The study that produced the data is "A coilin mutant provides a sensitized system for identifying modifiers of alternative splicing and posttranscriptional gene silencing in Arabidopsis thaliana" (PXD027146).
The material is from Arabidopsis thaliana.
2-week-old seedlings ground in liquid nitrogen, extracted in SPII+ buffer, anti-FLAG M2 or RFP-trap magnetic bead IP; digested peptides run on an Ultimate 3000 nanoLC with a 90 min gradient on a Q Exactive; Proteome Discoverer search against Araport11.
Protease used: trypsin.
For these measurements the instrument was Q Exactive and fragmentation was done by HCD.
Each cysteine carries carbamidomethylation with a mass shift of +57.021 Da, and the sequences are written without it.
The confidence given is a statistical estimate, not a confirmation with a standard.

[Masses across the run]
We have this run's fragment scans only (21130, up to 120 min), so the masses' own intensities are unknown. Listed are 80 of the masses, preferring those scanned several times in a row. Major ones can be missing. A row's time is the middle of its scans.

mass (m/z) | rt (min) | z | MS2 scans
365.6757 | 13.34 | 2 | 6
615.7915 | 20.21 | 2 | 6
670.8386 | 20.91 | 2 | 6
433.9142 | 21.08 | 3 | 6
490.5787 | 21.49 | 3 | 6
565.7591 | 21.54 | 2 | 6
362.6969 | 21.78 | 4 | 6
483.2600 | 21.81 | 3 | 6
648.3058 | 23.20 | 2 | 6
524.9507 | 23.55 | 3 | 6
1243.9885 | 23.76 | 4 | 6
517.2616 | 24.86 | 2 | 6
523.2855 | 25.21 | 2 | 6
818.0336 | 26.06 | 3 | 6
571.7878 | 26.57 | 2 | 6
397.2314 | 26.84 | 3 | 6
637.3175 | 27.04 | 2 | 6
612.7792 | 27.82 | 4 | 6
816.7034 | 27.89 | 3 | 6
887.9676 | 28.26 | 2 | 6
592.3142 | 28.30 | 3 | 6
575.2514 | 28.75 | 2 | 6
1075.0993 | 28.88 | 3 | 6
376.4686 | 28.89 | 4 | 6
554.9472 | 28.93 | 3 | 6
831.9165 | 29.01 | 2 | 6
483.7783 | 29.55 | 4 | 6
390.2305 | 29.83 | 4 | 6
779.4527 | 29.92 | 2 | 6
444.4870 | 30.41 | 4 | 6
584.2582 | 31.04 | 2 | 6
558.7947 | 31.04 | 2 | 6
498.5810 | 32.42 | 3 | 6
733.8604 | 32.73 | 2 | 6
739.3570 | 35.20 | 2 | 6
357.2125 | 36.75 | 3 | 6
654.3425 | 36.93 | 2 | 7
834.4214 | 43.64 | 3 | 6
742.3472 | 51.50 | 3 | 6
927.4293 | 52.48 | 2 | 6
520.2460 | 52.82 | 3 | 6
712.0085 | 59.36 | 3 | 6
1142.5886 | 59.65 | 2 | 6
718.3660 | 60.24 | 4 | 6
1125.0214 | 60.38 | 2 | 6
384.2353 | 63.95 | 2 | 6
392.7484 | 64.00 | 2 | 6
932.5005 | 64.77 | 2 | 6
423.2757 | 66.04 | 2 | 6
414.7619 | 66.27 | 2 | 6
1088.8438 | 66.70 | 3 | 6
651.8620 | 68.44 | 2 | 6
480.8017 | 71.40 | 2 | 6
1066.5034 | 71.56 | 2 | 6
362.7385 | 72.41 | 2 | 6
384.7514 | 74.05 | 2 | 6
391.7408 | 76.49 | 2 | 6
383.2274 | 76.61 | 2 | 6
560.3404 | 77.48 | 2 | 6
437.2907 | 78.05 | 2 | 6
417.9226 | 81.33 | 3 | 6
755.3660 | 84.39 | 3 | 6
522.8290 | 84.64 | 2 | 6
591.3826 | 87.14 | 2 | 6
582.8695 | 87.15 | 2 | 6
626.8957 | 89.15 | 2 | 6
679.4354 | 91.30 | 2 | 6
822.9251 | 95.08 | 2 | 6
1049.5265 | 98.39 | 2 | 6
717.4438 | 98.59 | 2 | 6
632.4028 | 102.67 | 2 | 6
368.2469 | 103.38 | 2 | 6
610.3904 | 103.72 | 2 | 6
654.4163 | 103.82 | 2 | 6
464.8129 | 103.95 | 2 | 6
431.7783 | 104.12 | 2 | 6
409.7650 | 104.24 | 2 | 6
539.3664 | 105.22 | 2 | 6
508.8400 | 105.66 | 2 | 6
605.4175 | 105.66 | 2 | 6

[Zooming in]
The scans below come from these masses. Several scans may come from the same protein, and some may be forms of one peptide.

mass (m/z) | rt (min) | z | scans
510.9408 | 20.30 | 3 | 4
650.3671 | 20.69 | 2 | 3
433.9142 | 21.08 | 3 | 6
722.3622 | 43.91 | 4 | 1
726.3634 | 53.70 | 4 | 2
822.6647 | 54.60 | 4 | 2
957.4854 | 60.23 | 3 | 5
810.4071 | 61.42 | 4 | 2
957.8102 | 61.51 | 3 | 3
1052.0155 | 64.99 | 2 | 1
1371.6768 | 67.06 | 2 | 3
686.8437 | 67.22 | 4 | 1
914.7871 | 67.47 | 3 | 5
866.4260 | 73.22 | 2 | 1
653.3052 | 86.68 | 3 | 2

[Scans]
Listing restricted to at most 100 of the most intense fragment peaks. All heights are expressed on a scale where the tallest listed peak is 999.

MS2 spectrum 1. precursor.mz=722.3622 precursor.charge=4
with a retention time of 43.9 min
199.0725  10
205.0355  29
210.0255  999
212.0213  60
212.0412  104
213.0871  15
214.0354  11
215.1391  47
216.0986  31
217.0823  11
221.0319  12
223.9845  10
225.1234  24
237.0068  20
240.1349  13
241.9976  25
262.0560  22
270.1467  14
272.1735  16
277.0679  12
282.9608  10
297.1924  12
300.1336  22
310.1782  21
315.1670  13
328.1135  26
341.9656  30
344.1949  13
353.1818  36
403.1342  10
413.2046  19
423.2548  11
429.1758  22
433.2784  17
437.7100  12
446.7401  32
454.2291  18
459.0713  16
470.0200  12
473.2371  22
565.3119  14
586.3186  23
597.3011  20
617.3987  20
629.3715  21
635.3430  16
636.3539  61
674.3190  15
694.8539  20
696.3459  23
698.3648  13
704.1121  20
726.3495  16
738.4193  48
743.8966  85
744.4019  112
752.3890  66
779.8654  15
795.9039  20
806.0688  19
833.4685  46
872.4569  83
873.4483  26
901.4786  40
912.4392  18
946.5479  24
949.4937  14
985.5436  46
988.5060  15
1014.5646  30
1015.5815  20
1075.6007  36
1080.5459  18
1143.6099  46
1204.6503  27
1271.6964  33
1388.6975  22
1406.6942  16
Peak identities:
- a2, 215.1391
- b2-H2O, 225.1234
- b3-H2O, 353.1818
- y4, 433.2784
- b4-H2O, 454.2291
- y6, 617.3987
- y12-H2O^2+, 694.8539
- y13^2+, 752.3890
- y14^2+, 795.9039
- y8, 833.4685
- y9, 946.5479
- y10, 1075.6007
- y11, 1204.6503
- y12-H2O, 1388.6975
Call: ELQTPAKENGEVSPW[Oxidation]EELSEALSAKK
Assignment confidence: 0.40
Source protein: Coilin (COIL, Q8RWK8), if the peptide is right

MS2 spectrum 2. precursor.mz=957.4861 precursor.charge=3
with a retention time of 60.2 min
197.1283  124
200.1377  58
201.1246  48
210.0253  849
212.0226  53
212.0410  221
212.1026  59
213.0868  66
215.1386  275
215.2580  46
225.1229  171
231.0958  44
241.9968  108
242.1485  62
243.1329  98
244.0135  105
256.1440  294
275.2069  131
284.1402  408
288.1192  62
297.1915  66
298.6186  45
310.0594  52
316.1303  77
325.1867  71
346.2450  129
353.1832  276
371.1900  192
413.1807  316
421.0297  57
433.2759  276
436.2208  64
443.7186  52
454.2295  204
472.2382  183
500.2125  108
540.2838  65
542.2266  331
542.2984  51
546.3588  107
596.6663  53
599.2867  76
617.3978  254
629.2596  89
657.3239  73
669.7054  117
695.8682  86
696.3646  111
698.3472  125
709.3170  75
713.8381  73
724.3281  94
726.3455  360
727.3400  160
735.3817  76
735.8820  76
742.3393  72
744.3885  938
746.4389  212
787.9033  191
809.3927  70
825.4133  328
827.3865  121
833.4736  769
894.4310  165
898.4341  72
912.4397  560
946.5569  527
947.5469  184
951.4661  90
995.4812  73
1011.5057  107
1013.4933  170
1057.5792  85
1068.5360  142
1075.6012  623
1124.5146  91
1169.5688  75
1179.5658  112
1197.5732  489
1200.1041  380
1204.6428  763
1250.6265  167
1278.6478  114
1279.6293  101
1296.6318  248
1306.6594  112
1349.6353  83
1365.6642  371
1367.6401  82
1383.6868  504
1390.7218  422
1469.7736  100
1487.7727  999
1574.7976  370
Peak identities:
- internal AK, 200.1377
- internal LS, 201.1246
- a2, 215.1386
- b2-H2O, 225.1229
- internal LQ, 242.1485
- b2, 243.1329
- internal PW-CO, 256.1440
- y2, 275.2069
- internal PW, 284.1402
- internal SEA, 288.1192
- internal PAK, 297.1915
- internal WE, 316.1303
- y3, 346.2450
- b3-H2O, 353.1832
- b3, 371.1900
- internal PWE, 413.1807
- y4, 433.2759
- b4-H2O, 454.2295
- b4, 472.2382
- internal SPWE, 500.2125
- internal PWEE, 542.2266
- y5, 546.3588
- b11^2+, 599.2867
- y6, 617.3978
- y12^2+, 695.8682
- y12^2+ M+1, 696.3646
- y13-H2O^2+, 735.3817
- y13-NH3^2+, 735.8820
- internal PWEELS, 742.3393
- y13^2+, 744.3885
- y7, 746.4389
- y14^2+, 787.9033
- y8, 833.4736
- b16^2+, 898.4341
- y9, 946.5569
- p-H2O^3+, 951.4661
- b9, 1011.5057
- y10-H2O, 1057.5792
- b10, 1068.5360
- y10, 1075.6012
- b11-H2O, 1179.5658
- b11, 1197.5732
- y22^2+, 1200.1041
- y11, 1204.6428
- y23^2+, 1250.6265
- b12-H2O, 1278.6478
- b12-NH3, 1279.6293
- b12, 1296.6318
- b13-H2O, 1365.6642
- b13, 1383.6868
- y12, 1390.7218
- y13-H2O, 1469.7736
- y13, 1487.7727
- y14, 1574.7976
Call: ELQTPAKENGEVSPWEELSEALSAKK
Assignment confidence: 0.99
Source protein: Coilin (COIL, Q8RWK8)

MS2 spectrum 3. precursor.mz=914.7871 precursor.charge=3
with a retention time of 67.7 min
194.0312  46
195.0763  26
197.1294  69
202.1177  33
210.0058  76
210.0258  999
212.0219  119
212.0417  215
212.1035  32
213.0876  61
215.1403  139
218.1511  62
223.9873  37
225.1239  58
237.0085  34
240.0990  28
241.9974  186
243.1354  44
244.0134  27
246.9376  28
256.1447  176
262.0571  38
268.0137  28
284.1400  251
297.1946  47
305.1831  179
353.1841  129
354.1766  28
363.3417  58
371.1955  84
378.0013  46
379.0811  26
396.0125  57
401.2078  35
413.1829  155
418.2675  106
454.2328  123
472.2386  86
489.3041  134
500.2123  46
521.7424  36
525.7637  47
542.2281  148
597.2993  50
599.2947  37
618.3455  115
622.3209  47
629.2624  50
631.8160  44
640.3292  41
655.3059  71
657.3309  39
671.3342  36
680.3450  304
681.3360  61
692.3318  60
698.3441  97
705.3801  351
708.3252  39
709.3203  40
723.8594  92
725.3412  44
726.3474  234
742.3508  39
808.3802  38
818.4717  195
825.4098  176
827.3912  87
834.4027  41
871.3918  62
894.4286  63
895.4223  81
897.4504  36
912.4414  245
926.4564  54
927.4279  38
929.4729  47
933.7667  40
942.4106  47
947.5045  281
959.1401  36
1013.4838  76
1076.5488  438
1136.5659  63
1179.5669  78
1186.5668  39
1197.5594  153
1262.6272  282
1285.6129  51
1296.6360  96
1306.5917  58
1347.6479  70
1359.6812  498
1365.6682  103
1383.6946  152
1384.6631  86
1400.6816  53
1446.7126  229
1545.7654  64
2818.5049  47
Against scan 2, this peptide measures about 128.10 Da lighter. Shared peaks include scan 2's b2, b3, b4, b11, b11^2+, b12 and b13. Shifted by that mass: that scan's y3 to 218.1511 (y2 here), y4 to 305.1831 (y3 here), y5 to 418.2675 (y4 here), y6 to 489.3041 (y5 here), y7 to 618.3455 (y6 here).
Peak identities:
- a2, 215.1403
- y2, 218.1511
- b2-H2O, 225.1239
- b2, 243.1354
- internal PW-CO, 256.1447
- internal PW, 284.1400
- internal PAK, 297.1946
- y3, 305.1831
- b3-H2O, 353.1841
- b3, 371.1955
- internal PWE, 413.1829
- y4, 418.2675
- b4-H2O, 454.2328
- b4, 472.2386
- y5, 489.3041
- internal SPWE, 500.2123
- b10-H2O^2+, 525.7637
- internal PWEE, 542.2281
- internal PAKENG, 597.2993
- b11^2+, 599.2947
- y6, 618.3455
- b6-H2O, 622.3209
- y11^2+, 631.8160
- b6, 640.3292
- internal PWEEL, 655.3059
- y12-H2O^2+, 671.3342
- y12^2+, 680.3450
- b13^2+, 692.3318
- y7, 705.3801
- y13^2+, 723.8594
- y8, 818.4717
- b15-NH3^2+, 825.4098
- y9, 947.5045
- y10, 1076.5488
- b11-H2O, 1179.5669
- y22^2+, 1186.5668
- b11, 1197.5594
- y11, 1262.6272
- b12, 1296.6360
- y12, 1359.6812
- b13-H2O, 1365.6682
- b13, 1383.6946
- y13, 1446.7126
- y14, 1545.7654
Call: ELQTPAKENGEVSPWEELSEALSAK
Assignment confidence: 0.99
Source protein: Coilin (COIL, Q8RWK8)

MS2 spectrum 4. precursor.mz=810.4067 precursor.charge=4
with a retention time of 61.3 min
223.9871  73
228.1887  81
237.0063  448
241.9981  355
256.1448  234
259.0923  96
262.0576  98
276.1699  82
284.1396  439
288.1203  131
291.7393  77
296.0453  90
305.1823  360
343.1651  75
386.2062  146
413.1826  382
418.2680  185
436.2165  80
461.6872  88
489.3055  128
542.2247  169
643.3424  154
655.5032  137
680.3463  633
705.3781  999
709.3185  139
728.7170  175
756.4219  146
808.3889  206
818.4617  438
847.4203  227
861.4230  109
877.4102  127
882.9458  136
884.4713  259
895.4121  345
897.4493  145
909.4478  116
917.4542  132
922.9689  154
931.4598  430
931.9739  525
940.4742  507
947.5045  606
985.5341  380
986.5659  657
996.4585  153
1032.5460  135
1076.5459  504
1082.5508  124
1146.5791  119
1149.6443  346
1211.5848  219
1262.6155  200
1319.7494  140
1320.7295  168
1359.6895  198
Relative to scan 3, this peptide measures about 496.26 Da heavier. The peaks in common include that scan's y5, y7, y8, y9, y10, y11, y12 and y12^2+. Moved by the same mass, divided by the ion's charge: scan 3's b11^2+ to 847.4203 (b16^2+ here), b13^2+ to 940.4742 (b18^2+ here).
Peak identities:
- internal PW-CO, 256.1448
- internal EE, 259.0923
- internal PW, 284.1396
- internal SEA, 288.1203
- y3, 305.1823
- b4, 386.2062
- internal PWE, 413.1826
- y4, 418.2680
- y5, 489.3055
- internal PWEE, 542.2247
- b6, 643.3424
- y12^2+, 680.3463
- y7, 705.3781
- b7, 756.4219
- y8, 818.4617
- b16^2+, 847.4203
- b8, 884.4713
- b25^3+, 917.4542
- b18-H2O^2+, 931.4598
- b18-NH3^2+, 931.9739
- b18^2+, 940.4742
- y9, 947.5045
- b9, 985.5341
- y10, 1076.5459
- b21^2+, 1146.5791
- y11, 1262.6155
- y12, 1359.6895
Call: LSANKELQTPAKEN[Ammonia-loss]GEVSPWEELSEALSAK
Assignment confidence: 0.65
Source protein: Coilin (COIL, Q8RWK8), if the peptide is right

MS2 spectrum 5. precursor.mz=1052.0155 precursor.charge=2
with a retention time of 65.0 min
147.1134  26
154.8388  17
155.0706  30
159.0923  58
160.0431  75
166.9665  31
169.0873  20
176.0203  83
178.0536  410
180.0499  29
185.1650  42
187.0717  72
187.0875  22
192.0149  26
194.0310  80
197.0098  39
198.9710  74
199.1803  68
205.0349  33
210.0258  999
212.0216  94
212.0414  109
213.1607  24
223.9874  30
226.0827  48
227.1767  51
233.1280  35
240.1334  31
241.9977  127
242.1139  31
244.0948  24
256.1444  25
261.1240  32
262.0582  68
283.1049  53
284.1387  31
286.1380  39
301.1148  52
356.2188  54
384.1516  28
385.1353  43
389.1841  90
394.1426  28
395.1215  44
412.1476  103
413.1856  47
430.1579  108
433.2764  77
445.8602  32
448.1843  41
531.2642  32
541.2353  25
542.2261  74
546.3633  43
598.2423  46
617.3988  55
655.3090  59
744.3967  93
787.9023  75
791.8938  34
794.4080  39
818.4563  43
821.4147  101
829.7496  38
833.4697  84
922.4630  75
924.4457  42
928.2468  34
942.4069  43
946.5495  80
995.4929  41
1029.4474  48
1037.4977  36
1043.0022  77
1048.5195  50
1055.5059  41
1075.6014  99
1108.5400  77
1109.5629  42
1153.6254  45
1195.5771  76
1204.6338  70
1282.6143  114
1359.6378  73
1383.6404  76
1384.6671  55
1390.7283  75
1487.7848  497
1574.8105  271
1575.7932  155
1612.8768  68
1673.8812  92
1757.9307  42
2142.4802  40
Compared with scan 2, the neutral mass is about 767.42 Da lighter. Recurring here: scan 2's y9, y10, y11, y12, y13, y13^2+, y14 and y14^2+. Shifted by that mass: that scan's b10 to 301.1148 (b3 here), b11 to 430.1579 (b4 here).
Peak identities:
- y1, 147.1134
- Imm-W, 159.0923
- b2-H2O, 226.0827
- b2, 244.0948
- b3-H2O, 283.1049
- internal GEV, 286.1380
- b3, 301.1148
- b4-H2O, 412.1476
- internal PWE, 413.1856
- b4, 430.1579
- y4, 433.2764
- internal PWEE, 542.2261
- y5, 546.3633
- b6-H2O, 598.2423
- y6, 617.3988
- internal PWEEL, 655.3090
- y13^2+, 744.3967
- y14^2+, 787.9023
- y8, 833.4697
- y9, 946.5495
- p-H2O^2+, 1043.0022
- y10, 1075.6014
- y11, 1204.6338
- y12, 1390.7283
- y13, 1487.7848
- y14, 1574.8105
- y15, 1673.8812
Call: ENGEVSPWEELSEALSAKK
Assignment confidence: 0.99
Source protein: Coilin (COIL, Q8RWK8)

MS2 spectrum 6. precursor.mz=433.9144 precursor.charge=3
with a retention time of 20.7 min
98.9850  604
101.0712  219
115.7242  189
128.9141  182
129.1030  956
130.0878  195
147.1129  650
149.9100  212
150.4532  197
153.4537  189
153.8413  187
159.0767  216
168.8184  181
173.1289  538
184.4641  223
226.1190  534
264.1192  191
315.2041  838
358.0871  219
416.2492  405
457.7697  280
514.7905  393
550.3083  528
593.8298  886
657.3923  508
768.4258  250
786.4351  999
Peak identities:
- Imm-Q, 101.0712
- y1-H2O, 129.1030
- y1-NH3, 130.0878
- y1, 147.1129
- internal SA, 159.0767
- a2, 173.1289
- y3, 315.2041
- y4, 416.2492
- y8^2+, 457.7697
- y9^2+, 514.7905
- y10^2+, 550.3083
- y11^2+, 593.8298
- y6, 657.3923
- y7-H2O, 768.4258
- y7, 786.4351
Call: LSANKELQTPAK
Assignment confidence: 0.99
Source protein: Coilin (COIL, Q8RWK8)

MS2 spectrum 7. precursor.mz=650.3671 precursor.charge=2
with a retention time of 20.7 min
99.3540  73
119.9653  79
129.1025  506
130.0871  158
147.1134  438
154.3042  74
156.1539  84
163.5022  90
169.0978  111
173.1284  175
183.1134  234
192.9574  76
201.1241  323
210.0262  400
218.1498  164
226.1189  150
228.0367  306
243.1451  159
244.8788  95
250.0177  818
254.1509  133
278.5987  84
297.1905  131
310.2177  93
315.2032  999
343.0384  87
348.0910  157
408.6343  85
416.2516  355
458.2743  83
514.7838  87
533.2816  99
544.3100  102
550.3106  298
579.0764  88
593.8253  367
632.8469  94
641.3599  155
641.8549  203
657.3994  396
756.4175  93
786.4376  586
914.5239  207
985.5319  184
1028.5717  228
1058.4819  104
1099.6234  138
The same neutral mass as scan 6, at another charge and at about the same time. Shared peaks include scan 6's y1, y3, y4, y6, y7, y10^2+ and y11^2+.
Peak identities:
- y1-H2O, 129.1025
- y1-NH3, 130.0871
- y1, 147.1134
- internal PA, 169.0978
- a2, 173.1284
- b2-H2O, 183.1134
- b2, 201.1241
- y2, 218.1498
- internal NK, 243.1451
- b3-H2O, 254.1509
- y3-H2O, 297.1905
- y3, 315.2032
- y4, 416.2516
- b10-NH3^2+, 533.2816
- y5, 544.3100
- y10^2+, 550.3106
- y11^2+, 593.8253
- p-H2O^2+, 641.3599
- p-NH3^2+, 641.8549
- y6, 657.3994
- b7, 756.4175
- y7, 786.4376
- y8, 914.5239
- b9, 985.5319
- y9, 1028.5717
- y10, 1099.6234
Call: LSANKELQTPAK
Assignment confidence: 0.99
Source protein: Coilin (COIL, Q8RWK8)

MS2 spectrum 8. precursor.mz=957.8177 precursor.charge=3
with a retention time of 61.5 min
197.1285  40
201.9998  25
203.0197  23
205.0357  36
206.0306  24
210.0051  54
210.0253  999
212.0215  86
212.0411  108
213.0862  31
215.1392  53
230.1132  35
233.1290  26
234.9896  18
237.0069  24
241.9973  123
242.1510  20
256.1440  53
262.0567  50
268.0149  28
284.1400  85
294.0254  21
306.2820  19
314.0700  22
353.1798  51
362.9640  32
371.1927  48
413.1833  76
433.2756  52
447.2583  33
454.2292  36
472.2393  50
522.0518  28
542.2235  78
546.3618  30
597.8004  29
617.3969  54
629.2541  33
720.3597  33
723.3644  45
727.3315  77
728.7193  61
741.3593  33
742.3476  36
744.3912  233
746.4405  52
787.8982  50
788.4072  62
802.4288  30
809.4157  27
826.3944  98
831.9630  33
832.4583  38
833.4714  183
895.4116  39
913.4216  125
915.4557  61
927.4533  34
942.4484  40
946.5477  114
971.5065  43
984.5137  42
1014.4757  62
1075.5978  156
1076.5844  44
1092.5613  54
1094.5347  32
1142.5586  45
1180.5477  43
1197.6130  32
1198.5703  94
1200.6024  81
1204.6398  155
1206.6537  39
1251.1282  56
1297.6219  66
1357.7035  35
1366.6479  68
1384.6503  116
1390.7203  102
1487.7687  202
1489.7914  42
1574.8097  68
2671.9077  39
Against scan 2, this peptide measures about 0.99 Da heavier. Recurring here: that scan's y9, y10, y11, y12, y13, y13^2+, y14 and y14^2+. Moved by the same mass, divided by the ion's charge: that scan's b11 to 1198.5703, b12 to 1297.6219, y22^2+ to 1200.6024, y23^2+ to 1251.1282.
Peak identities:
- a2, 215.1392
- b3-H2O, 353.1798
- b3, 371.1927
- internal PWE, 413.1833
- y4, 433.2756
- b4-H2O, 454.2292
- b4, 472.2393
- internal PWEE, 542.2235
- y5, 546.3618
- y6, 617.3969
- b14^2+, 741.3593
- y13^2+, 744.3912
- y7, 746.4405
- y14^2+, 787.8982
- y14^2+ M+1, 788.4072
- y8, 833.4714
- y9, 946.5477
- y10, 1075.5978
- b11-H2O, 1180.5477
- b11, 1198.5703
- y22^2+, 1200.6024
- y11, 1204.6398
- y23^2+, 1251.1282
- b12, 1297.6219
- b13-H2O, 1366.6479
- b13, 1384.6503
- y12, 1390.7203
- y13, 1487.7687
- y14, 1574.8097
Call: ELQTPAKEN[Deamidated]GEVSPWEELSEALSAKK
Assignment confidence: 0.85
Source protein: Coilin (COIL, Q8RWK8)

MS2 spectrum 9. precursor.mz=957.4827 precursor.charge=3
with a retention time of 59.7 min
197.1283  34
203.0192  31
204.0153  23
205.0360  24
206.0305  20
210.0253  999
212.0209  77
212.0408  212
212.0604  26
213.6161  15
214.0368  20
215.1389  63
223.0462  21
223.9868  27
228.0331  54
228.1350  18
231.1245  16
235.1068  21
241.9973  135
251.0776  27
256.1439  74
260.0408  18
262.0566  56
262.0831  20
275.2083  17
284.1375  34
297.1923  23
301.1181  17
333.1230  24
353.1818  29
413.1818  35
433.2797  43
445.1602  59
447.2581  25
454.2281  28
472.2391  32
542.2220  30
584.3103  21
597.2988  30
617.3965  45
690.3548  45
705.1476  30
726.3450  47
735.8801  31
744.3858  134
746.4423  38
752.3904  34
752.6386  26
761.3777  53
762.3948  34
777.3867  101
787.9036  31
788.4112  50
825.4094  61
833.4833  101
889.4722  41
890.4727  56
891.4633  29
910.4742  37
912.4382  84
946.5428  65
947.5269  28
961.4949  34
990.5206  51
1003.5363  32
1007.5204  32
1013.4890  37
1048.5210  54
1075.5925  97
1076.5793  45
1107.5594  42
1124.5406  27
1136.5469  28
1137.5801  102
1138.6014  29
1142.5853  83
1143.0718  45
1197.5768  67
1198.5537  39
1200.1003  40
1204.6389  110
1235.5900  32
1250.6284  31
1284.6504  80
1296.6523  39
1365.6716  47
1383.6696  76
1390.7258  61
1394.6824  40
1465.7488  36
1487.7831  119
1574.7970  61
The same precursor as scan 2. Shared peaks include that scan's y11, y12, y13, y13^2+, y14, y14^2+, y22^2+ and y23^2+.
Peak identities:
- a2, 215.1389
- y2, 275.2083
- internal PAK, 297.1923
- b3-H2O, 353.1818
- internal PWE, 413.1818
- y4, 433.2797
- b4-H2O, 454.2281
- b4, 472.2391
- internal PWEE, 542.2220
- internal PAKENG, 597.2988
- y6, 617.3965
- y13-NH3^2+, 735.8801
- y13^2+, 744.3858
- y7, 746.4423
- y14^2+, 787.9036
- y14^2+ M+1, 788.4112
- b15-NH3^2+, 825.4094
- y8, 833.4833
- y9, 946.5428
- y10, 1075.5925
- y20-NH3^2+, 1107.5594
- y21-H2O^2+, 1142.5853
- y21-NH3^2+, 1143.0718
- b11, 1197.5768
- y22^2+, 1200.1003
- y11, 1204.6389
- y23^2+, 1250.6284
- b12, 1296.6523
- b13-H2O, 1365.6716
- b13, 1383.6696
- y12, 1390.7258
- y13, 1487.7831
- y14, 1574.7970
Call: ELQTPAKENGEVSPWEELSEALSAKK
Assignment confidence: 0.99
Source protein: Coilin (COIL, Q8RWK8)
Likely interfering peptide: DAEEWFFTKTEELNR/2 at m/z 957.95, with y6 761.3777, y7 889.4722, y8 990.5206, y9 1137.5801, y10 1284.6504

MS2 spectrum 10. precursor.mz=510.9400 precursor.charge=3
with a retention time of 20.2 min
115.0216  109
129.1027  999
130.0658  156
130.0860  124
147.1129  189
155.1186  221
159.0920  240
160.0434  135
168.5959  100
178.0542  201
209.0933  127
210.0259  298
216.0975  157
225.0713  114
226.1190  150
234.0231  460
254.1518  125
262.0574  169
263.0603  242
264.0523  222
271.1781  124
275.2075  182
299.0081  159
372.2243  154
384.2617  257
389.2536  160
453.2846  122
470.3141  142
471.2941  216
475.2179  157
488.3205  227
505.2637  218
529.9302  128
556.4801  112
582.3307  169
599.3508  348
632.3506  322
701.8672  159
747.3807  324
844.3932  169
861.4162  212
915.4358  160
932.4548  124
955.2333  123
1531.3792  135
Peak identities:
- y1-H2O, 129.1027
- y1-NH3, 130.0860
- y1, 147.1129
- Imm-W, 159.0920
- internal SQ, 216.0975
- b3-NH3, 254.1518
- b3, 271.1781
- y2, 275.2075
- y3-NH3, 372.2243
- b4, 384.2617
- y3, 389.2536
- b5-H2O, 453.2846
- b5, 471.2941
- p-NH3^3+, 505.2637
- b6-NH3, 582.3307
- b6, 599.3508
- y5, 632.3506
- y13^2+, 701.8672
- y6, 747.3807
- y7-NH3, 844.3932
- y7, 861.4162
- y8-NH3, 915.4358
- y8, 932.4548
Call: KAALSQANN[Deamidated]GWNKK
Assignment confidence: 0.98
Source protein: Coilin (COIL, Q8RWK8)

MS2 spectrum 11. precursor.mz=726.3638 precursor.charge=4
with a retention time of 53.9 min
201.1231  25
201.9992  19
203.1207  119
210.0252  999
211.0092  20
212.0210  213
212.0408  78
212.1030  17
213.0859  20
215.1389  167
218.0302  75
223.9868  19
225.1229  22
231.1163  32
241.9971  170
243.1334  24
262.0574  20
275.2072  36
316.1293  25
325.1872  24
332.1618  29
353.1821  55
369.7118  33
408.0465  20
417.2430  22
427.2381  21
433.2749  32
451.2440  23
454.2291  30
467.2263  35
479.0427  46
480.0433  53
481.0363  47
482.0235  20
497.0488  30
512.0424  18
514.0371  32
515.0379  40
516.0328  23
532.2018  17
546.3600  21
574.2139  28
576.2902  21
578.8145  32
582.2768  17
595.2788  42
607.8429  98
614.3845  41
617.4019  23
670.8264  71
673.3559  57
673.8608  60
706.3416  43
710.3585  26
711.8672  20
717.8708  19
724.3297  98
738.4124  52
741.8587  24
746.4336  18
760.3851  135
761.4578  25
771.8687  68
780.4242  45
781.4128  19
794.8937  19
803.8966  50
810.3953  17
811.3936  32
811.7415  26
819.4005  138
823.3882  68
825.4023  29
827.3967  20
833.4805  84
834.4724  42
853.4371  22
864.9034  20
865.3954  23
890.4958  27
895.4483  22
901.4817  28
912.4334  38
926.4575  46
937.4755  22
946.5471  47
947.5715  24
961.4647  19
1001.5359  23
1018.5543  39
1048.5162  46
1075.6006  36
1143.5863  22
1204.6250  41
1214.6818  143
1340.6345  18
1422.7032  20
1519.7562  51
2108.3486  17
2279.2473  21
Against scan 2, the neutral mass is about 31.99 Da heavier. The peaks in common include that scan's y4, y5, y6, y7, y8, y9, y10 and y11. Shifted by that mass, divided by the ion's charge: that scan's y12 to 1422.7032, y12^2+ to 711.8672, y13 to 1519.7562, y13^2+ to 760.3851, y14^2+ to 803.8966.
Peak identities:
- a2, 215.1389
- b2-H2O, 225.1229
- b2, 243.1334
- y2, 275.2072
- b3-H2O, 353.1821
- y8^2+, 417.2430
- y4, 433.2749
- b4-H2O, 454.2291
- y5, 546.3600
- y6, 617.4019
- y12^2+, 711.8672
- y7, 746.4336
- y13^2+, 760.3851
- y14-H2O^2+, 794.8937
- y14^2+, 803.8966
- y8, 833.4805
- y15^2+, 853.4371
- y17-H2O^2+, 937.4755
- y9, 946.5471
- y10, 1075.6006
- y11, 1204.6250
- y12, 1422.7032
- y13, 1519.7562
Call: ELQTPAKENGEVSPW[Dioxidation]EELSEALSAKK
Assignment confidence: 0.90
Source protein: Coilin (COIL, Q8RWK8)

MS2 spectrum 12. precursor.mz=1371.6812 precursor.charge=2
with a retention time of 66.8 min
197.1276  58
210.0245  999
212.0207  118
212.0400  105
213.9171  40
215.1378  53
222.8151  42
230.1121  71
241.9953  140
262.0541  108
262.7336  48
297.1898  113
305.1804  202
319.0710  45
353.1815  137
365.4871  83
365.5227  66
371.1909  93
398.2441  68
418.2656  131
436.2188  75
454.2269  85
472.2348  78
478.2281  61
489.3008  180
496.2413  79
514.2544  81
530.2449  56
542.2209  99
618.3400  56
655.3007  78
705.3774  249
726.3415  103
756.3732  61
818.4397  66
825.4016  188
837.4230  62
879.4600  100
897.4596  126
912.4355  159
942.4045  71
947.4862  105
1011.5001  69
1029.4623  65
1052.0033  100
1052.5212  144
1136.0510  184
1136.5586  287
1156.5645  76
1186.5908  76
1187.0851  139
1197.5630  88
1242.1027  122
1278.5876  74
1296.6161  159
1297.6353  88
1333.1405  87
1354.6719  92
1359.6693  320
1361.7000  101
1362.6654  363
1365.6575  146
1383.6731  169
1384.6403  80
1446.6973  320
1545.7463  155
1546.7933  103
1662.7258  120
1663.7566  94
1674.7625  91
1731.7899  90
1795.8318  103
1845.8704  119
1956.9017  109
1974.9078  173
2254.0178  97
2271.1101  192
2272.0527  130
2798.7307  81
Same neutral mass as scan 3, at another charge. Recurring here: scan 3's y5, y6, y7, y9, y12, y13, y14 and y22^2+.
Peak identities:
- a2, 215.1378
- internal QT, 230.1121
- internal PAK, 297.1898
- y3, 305.1804
- b3-H2O, 353.1815
- b3, 371.1909
- y4, 418.2656
- b4-H2O, 454.2269
- b4, 472.2348
- y5, 489.3008
- internal PWEE, 542.2209
- y6, 618.3400
- internal PWEEL, 655.3007
- y7, 705.3774
- b8-H2O, 879.4600
- b8, 897.4596
- y9, 947.4862
- b9, 1011.5001
- y19^2+, 1052.0033
- y21^2+, 1136.0510
- y21^2+ M+1, 1136.5586
- y22^2+, 1186.5908
- y22^2+ M+1, 1187.0851
- b11, 1197.5630
- y23-NH3^2+, 1242.1027
- b12, 1296.6161
- y12, 1359.6693
- p-H2O^2+, 1362.6654
- b13-H2O, 1365.6575
- b13, 1383.6731
- y13, 1446.6973
- y14, 1545.7463
- b16, 1795.8318
- y17, 1845.8704
- y18-H2O, 1956.9017
- y18, 1974.9078
- b20, 2254.0178
- y21, 2271.1101
Call: ELQTPAKENGEVSPWEELSEALSAK
Assignment confidence: 0.99
Source protein: Coilin (COIL, Q8RWK8)

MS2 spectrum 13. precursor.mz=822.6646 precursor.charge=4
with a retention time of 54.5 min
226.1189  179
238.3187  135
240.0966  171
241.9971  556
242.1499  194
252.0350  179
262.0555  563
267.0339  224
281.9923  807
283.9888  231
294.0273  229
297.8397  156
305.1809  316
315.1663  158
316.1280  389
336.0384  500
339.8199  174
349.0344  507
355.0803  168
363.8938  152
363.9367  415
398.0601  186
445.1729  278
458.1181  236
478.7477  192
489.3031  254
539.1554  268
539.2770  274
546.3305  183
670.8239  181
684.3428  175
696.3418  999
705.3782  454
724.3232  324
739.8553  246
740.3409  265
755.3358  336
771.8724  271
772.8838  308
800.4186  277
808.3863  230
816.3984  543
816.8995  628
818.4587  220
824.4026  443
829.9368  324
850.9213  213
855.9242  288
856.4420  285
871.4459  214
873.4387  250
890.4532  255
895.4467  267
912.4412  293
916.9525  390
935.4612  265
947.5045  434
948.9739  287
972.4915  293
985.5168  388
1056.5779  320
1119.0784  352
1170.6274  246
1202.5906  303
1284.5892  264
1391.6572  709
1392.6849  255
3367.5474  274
Peak identities:
- y3, 305.1809
- internal PW[Dioxidation]E, 445.1729
- y5, 489.3031
- y12^2+, 696.3418
- y7, 705.3782
- y13^2+, 739.8553
- y8, 818.4587
- b16^2+, 855.9242
- y9, 947.5045
- b18^2+, 948.9739
- b9, 985.5168
- y22^2+, 1202.5906
- y12, 1391.6572
Call: LSANKELQTPAKENGEVSPW[Dioxidation]EELSEALSAK
Assignment confidence: 0.40
Source protein: Coilin (COIL, Q8RWK8), if the peptide is right

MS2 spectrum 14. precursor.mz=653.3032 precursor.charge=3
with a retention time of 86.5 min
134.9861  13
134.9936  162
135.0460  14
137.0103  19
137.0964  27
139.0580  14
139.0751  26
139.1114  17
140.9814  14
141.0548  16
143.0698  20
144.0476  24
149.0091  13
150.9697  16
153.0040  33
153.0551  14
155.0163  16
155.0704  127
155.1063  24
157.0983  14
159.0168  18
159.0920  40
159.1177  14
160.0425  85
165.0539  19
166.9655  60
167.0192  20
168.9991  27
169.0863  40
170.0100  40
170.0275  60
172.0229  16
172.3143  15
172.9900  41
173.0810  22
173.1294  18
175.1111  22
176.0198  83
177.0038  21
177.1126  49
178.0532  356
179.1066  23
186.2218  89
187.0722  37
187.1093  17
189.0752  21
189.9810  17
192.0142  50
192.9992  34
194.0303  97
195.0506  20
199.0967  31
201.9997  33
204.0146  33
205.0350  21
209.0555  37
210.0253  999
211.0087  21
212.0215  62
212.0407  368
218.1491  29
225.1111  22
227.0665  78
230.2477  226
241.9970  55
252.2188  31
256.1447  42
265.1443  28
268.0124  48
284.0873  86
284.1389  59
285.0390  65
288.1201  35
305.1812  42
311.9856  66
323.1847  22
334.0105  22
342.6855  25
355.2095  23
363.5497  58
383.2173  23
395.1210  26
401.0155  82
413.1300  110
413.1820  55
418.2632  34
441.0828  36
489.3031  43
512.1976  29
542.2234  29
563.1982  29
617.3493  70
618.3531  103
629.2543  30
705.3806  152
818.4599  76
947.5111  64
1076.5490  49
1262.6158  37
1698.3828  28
Against scan 3, this peptide measures about 784.45 Da lighter. The peaks in common include scan 3's y4, y5, y6, y7, y8, y9, y10 and y11.
Peak identities:
- Imm-W, 159.0920
- b2-H2O, 209.0555
- y2, 218.1491
- b2, 227.0665
- b3, 284.0873
- y3, 305.1812
- b4-H2O, 395.1210
- b4, 413.1300
- y4, 418.2632
- y5, 489.3031
- b5, 512.1976
- y6, 618.3531
- y7, 705.3806
- y8, 818.4599
- y9, 947.5111
- y10, 1076.5490
- y11, 1262.6158
Call: EN[Ammonia-loss]GEVSPWEELSEALSAK
Assignment confidence: 0.75
Source protein: Coilin (COIL, Q8RWK8), if the peptide is right

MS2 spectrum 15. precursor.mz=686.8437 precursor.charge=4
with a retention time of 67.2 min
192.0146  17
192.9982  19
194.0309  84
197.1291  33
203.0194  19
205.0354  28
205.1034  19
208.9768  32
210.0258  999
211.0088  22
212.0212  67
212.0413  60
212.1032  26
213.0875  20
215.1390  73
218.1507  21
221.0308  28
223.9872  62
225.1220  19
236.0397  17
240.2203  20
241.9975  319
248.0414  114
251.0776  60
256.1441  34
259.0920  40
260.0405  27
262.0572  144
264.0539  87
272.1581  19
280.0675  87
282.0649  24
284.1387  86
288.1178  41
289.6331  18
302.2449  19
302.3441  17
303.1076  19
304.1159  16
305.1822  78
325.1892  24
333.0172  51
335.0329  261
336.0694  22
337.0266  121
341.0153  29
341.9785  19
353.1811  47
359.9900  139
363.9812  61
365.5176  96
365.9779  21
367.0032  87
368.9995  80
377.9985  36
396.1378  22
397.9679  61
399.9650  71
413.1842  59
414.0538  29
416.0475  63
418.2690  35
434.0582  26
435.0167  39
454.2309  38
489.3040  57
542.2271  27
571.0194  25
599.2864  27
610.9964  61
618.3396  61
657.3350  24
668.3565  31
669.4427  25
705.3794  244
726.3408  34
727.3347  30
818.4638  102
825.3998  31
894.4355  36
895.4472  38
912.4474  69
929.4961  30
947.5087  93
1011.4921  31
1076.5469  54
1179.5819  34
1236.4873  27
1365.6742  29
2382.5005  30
Peak identities:
- a2, 215.1390
- y2, 218.1507
- b2-H2O, 225.1220
- y3, 305.1822
- b3-H2O, 353.1811
- y4, 418.2690
- b4-H2O, 454.2309
- y5, 489.3040
- b11^2+, 599.2864
- y6, 618.3396
- y7, 705.3794
- y8, 818.4638
- b15-NH3^2+, 825.3998
- y9-H2O, 929.4961
- y9, 947.5087
- y10, 1076.5469
- b13-H2O, 1365.6742
Call: ELQTPAKENGEVSPWEELSEALSAK via the M+2 peak
Assignment confidence: 0.90
Source protein: Coilin (COIL, Q8RWK8)

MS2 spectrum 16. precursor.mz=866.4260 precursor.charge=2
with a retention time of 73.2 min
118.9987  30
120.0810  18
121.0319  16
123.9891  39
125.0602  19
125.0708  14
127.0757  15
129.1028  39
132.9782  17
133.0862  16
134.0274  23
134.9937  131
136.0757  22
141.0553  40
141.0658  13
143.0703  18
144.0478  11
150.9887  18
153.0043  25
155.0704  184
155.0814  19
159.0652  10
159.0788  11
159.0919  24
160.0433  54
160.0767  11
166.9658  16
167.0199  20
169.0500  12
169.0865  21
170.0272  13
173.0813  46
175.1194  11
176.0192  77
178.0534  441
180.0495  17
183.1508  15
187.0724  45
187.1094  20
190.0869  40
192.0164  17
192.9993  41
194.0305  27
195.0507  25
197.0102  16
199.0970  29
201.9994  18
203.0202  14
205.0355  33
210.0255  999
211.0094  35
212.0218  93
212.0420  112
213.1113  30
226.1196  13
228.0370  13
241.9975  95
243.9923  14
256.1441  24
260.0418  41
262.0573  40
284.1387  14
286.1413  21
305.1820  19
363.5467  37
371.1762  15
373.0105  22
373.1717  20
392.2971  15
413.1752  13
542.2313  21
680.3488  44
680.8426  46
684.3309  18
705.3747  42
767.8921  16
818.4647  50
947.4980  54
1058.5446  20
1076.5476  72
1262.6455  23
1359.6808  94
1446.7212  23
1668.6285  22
Against scan 3, the neutral mass is about 1010.50 Da lighter. Shared peaks include that scan's y7, y8, y9, y10, y11, y12, y12^2+ and y13. Moved by the same mass: scan 3's b12 to 286.1413 (b3 here).
Peak identities:
- y1-H2O, 129.1028
- a2, 159.0788
- Imm-W, 159.0919
- b2, 187.0724
- b3, 286.1413
- y3, 305.1820
- b4, 373.1717
- y12^2+, 680.3488
- y7, 705.3747
- y8, 818.4647
- y9, 947.4980
- y10-H2O, 1058.5446
- y10, 1076.5476
- y11, 1262.6455
- y12, 1359.6808
- y13, 1446.7212
Call: GEVSPWEELSEALSAK
Assignment confidence: 0.90
Source protein: Coilin (COIL, Q8RWK8)

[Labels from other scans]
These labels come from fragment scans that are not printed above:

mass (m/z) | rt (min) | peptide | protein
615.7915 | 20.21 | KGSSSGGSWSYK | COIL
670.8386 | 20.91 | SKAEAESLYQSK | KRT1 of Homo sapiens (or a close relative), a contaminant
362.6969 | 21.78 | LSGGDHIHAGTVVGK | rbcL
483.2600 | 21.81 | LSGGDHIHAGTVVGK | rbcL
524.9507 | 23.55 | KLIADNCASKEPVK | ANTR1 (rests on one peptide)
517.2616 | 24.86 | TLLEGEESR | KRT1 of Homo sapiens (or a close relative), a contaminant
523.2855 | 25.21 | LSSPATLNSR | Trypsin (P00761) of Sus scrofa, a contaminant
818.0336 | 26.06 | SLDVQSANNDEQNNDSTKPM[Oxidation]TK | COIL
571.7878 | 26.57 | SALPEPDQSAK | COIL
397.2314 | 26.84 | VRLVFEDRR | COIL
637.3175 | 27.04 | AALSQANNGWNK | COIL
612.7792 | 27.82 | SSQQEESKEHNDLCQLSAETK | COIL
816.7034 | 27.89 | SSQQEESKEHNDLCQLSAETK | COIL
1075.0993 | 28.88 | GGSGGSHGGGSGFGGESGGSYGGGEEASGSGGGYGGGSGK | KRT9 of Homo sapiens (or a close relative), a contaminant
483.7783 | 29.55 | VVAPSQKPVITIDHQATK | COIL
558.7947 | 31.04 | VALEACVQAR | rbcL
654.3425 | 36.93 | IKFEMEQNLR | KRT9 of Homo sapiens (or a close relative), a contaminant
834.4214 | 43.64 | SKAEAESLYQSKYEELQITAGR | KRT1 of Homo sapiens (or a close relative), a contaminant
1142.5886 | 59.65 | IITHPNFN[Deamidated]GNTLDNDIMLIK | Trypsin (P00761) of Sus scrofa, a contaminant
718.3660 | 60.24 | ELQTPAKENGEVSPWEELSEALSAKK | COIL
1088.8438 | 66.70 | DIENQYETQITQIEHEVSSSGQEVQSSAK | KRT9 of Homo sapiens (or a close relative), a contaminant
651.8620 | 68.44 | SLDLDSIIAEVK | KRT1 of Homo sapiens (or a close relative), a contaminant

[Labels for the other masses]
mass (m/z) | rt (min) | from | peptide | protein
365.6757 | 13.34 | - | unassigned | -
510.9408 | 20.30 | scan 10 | KAALSQANN[Deamidated]GWNKK | COIL
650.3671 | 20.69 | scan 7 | LSANKELQTPAK | COIL
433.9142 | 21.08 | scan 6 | LSANKELQTPAK | COIL
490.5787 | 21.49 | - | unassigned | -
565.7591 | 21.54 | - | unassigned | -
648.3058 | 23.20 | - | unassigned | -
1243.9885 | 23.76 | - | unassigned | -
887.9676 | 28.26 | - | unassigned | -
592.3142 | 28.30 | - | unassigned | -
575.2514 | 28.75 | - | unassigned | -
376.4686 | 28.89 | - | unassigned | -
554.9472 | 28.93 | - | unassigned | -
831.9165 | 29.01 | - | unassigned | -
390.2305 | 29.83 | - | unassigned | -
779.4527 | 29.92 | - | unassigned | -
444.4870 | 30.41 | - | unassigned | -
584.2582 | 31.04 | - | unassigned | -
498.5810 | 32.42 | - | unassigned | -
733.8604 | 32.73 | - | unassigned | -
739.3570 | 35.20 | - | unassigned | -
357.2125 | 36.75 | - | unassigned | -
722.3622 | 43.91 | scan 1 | ELQTPAKENGEVSPW[Oxidation]EELSEALSAKK (only a guess) | COIL, if the peptide is right
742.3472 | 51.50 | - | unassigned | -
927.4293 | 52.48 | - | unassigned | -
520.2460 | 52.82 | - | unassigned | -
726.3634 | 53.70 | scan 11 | ELQTPAKENGEVSPW[Dioxidation]EELSEALSAKK | COIL
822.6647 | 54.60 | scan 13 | LSANKELQTPAKENGEVSPW[Dioxidation]EELSEALSAK (only a guess) | COIL, if the peptide is right
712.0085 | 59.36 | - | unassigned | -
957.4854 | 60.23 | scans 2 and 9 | ELQTPAKENGEVSPWEELSEALSAKK | COIL
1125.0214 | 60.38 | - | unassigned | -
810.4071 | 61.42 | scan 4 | LSANKELQTPAKEN[Ammonia-loss]GEVSPWEELSEALSAK (uncertain) | COIL, if the peptide is right
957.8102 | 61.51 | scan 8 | ELQTPAKEN[Deamidated]GEVSPWEELSEALSAKK | COIL
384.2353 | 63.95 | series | likely an ethoxylated polymer, one of a series 44.026 Da apart in neutral mass | -
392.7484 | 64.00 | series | likely an ethoxylated polymer, one of a series 44.026 Da apart in neutral mass | -
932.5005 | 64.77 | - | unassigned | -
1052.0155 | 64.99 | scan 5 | ENGEVSPWEELSEALSAKK | COIL
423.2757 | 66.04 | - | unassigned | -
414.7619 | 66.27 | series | likely an ethoxylated polymer, one of a series 44.026 Da apart in neutral mass | -
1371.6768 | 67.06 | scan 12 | ELQTPAKENGEVSPWEELSEALSAK | COIL
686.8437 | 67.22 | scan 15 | ELQTPAKENGEVSPWEELSEALSAK via the M+2 peak | COIL
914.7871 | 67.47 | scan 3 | ELQTPAKENGEVSPWEELSEALSAK | COIL
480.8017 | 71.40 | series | likely an ethoxylated polymer, one of a series 44.026 Da apart in neutral mass | -
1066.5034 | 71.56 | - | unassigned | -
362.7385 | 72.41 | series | likely an ethoxylated polymer, one of a series 44.026 Da apart in neutral mass | -
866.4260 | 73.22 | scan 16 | GEVSPWEELSEALSAK | COIL
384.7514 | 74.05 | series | likely an ethoxylated polymer, one of a series 44.026 Da apart in neutral mass | -
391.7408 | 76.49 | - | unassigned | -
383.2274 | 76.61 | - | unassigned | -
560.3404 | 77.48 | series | likely an ethoxylated polymer, one of a series 44.026 Da apart in neutral mass | -
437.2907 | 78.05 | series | likely an ethoxylated polymer, one of a series 44.026 Da apart in neutral mass | -
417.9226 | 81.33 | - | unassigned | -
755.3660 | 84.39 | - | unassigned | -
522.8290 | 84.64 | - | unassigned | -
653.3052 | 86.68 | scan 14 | EN[Ammonia-loss]GEVSPWEELSEALSAK (uncertain) | COIL, if the peptide is right
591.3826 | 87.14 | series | likely an ethoxylated polymer, one of a series 44.026 Da apart in neutral mass | -
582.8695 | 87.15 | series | likely an ethoxylated polymer, one of a series 44.026 Da apart in neutral mass | -
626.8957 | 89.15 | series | likely an ethoxylated polymer, one of a series 44.026 Da apart in neutral mass | -
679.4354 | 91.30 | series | likely an ethoxylated polymer, one of a series 44.026 Da apart in neutral mass | -
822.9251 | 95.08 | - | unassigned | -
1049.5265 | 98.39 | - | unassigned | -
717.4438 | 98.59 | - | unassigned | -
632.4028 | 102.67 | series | likely an ethoxylated polymer, one of a series 44.026 Da apart in neutral mass | -
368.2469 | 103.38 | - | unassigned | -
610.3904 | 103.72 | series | likely an ethoxylated polymer, one of a series 44.026 Da apart in neutral mass | -
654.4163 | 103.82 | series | likely an ethoxylated polymer, one of a series 44.026 Da apart in neutral mass | -
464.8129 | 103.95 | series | likely an ethoxylated polymer, one of a series 44.026 Da apart in neutral mass | -
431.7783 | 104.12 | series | likely an ethoxylated polymer, one of a series 44.026 Da apart in neutral mass | -
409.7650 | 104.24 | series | likely an ethoxylated polymer, one of a series 44.026 Da apart in neutral mass | -
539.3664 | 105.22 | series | likely an ethoxylated polymer, one of a series 44.026 Da apart in neutral mass | -
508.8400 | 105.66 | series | likely an ethoxylated polymer, one of a series 44.026 Da apart in neutral mass | -
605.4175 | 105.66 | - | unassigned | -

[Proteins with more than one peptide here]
- Scans 2, 3, 5, 6, 7, 8, 9, 10, 11, 12, 15 and 16: 6 peptides of Coilin (COIL, Q8RWK8). These scans cover residues 534-577 of its 608 residues. Scans 1, 4, 13 and 14 may belong here too.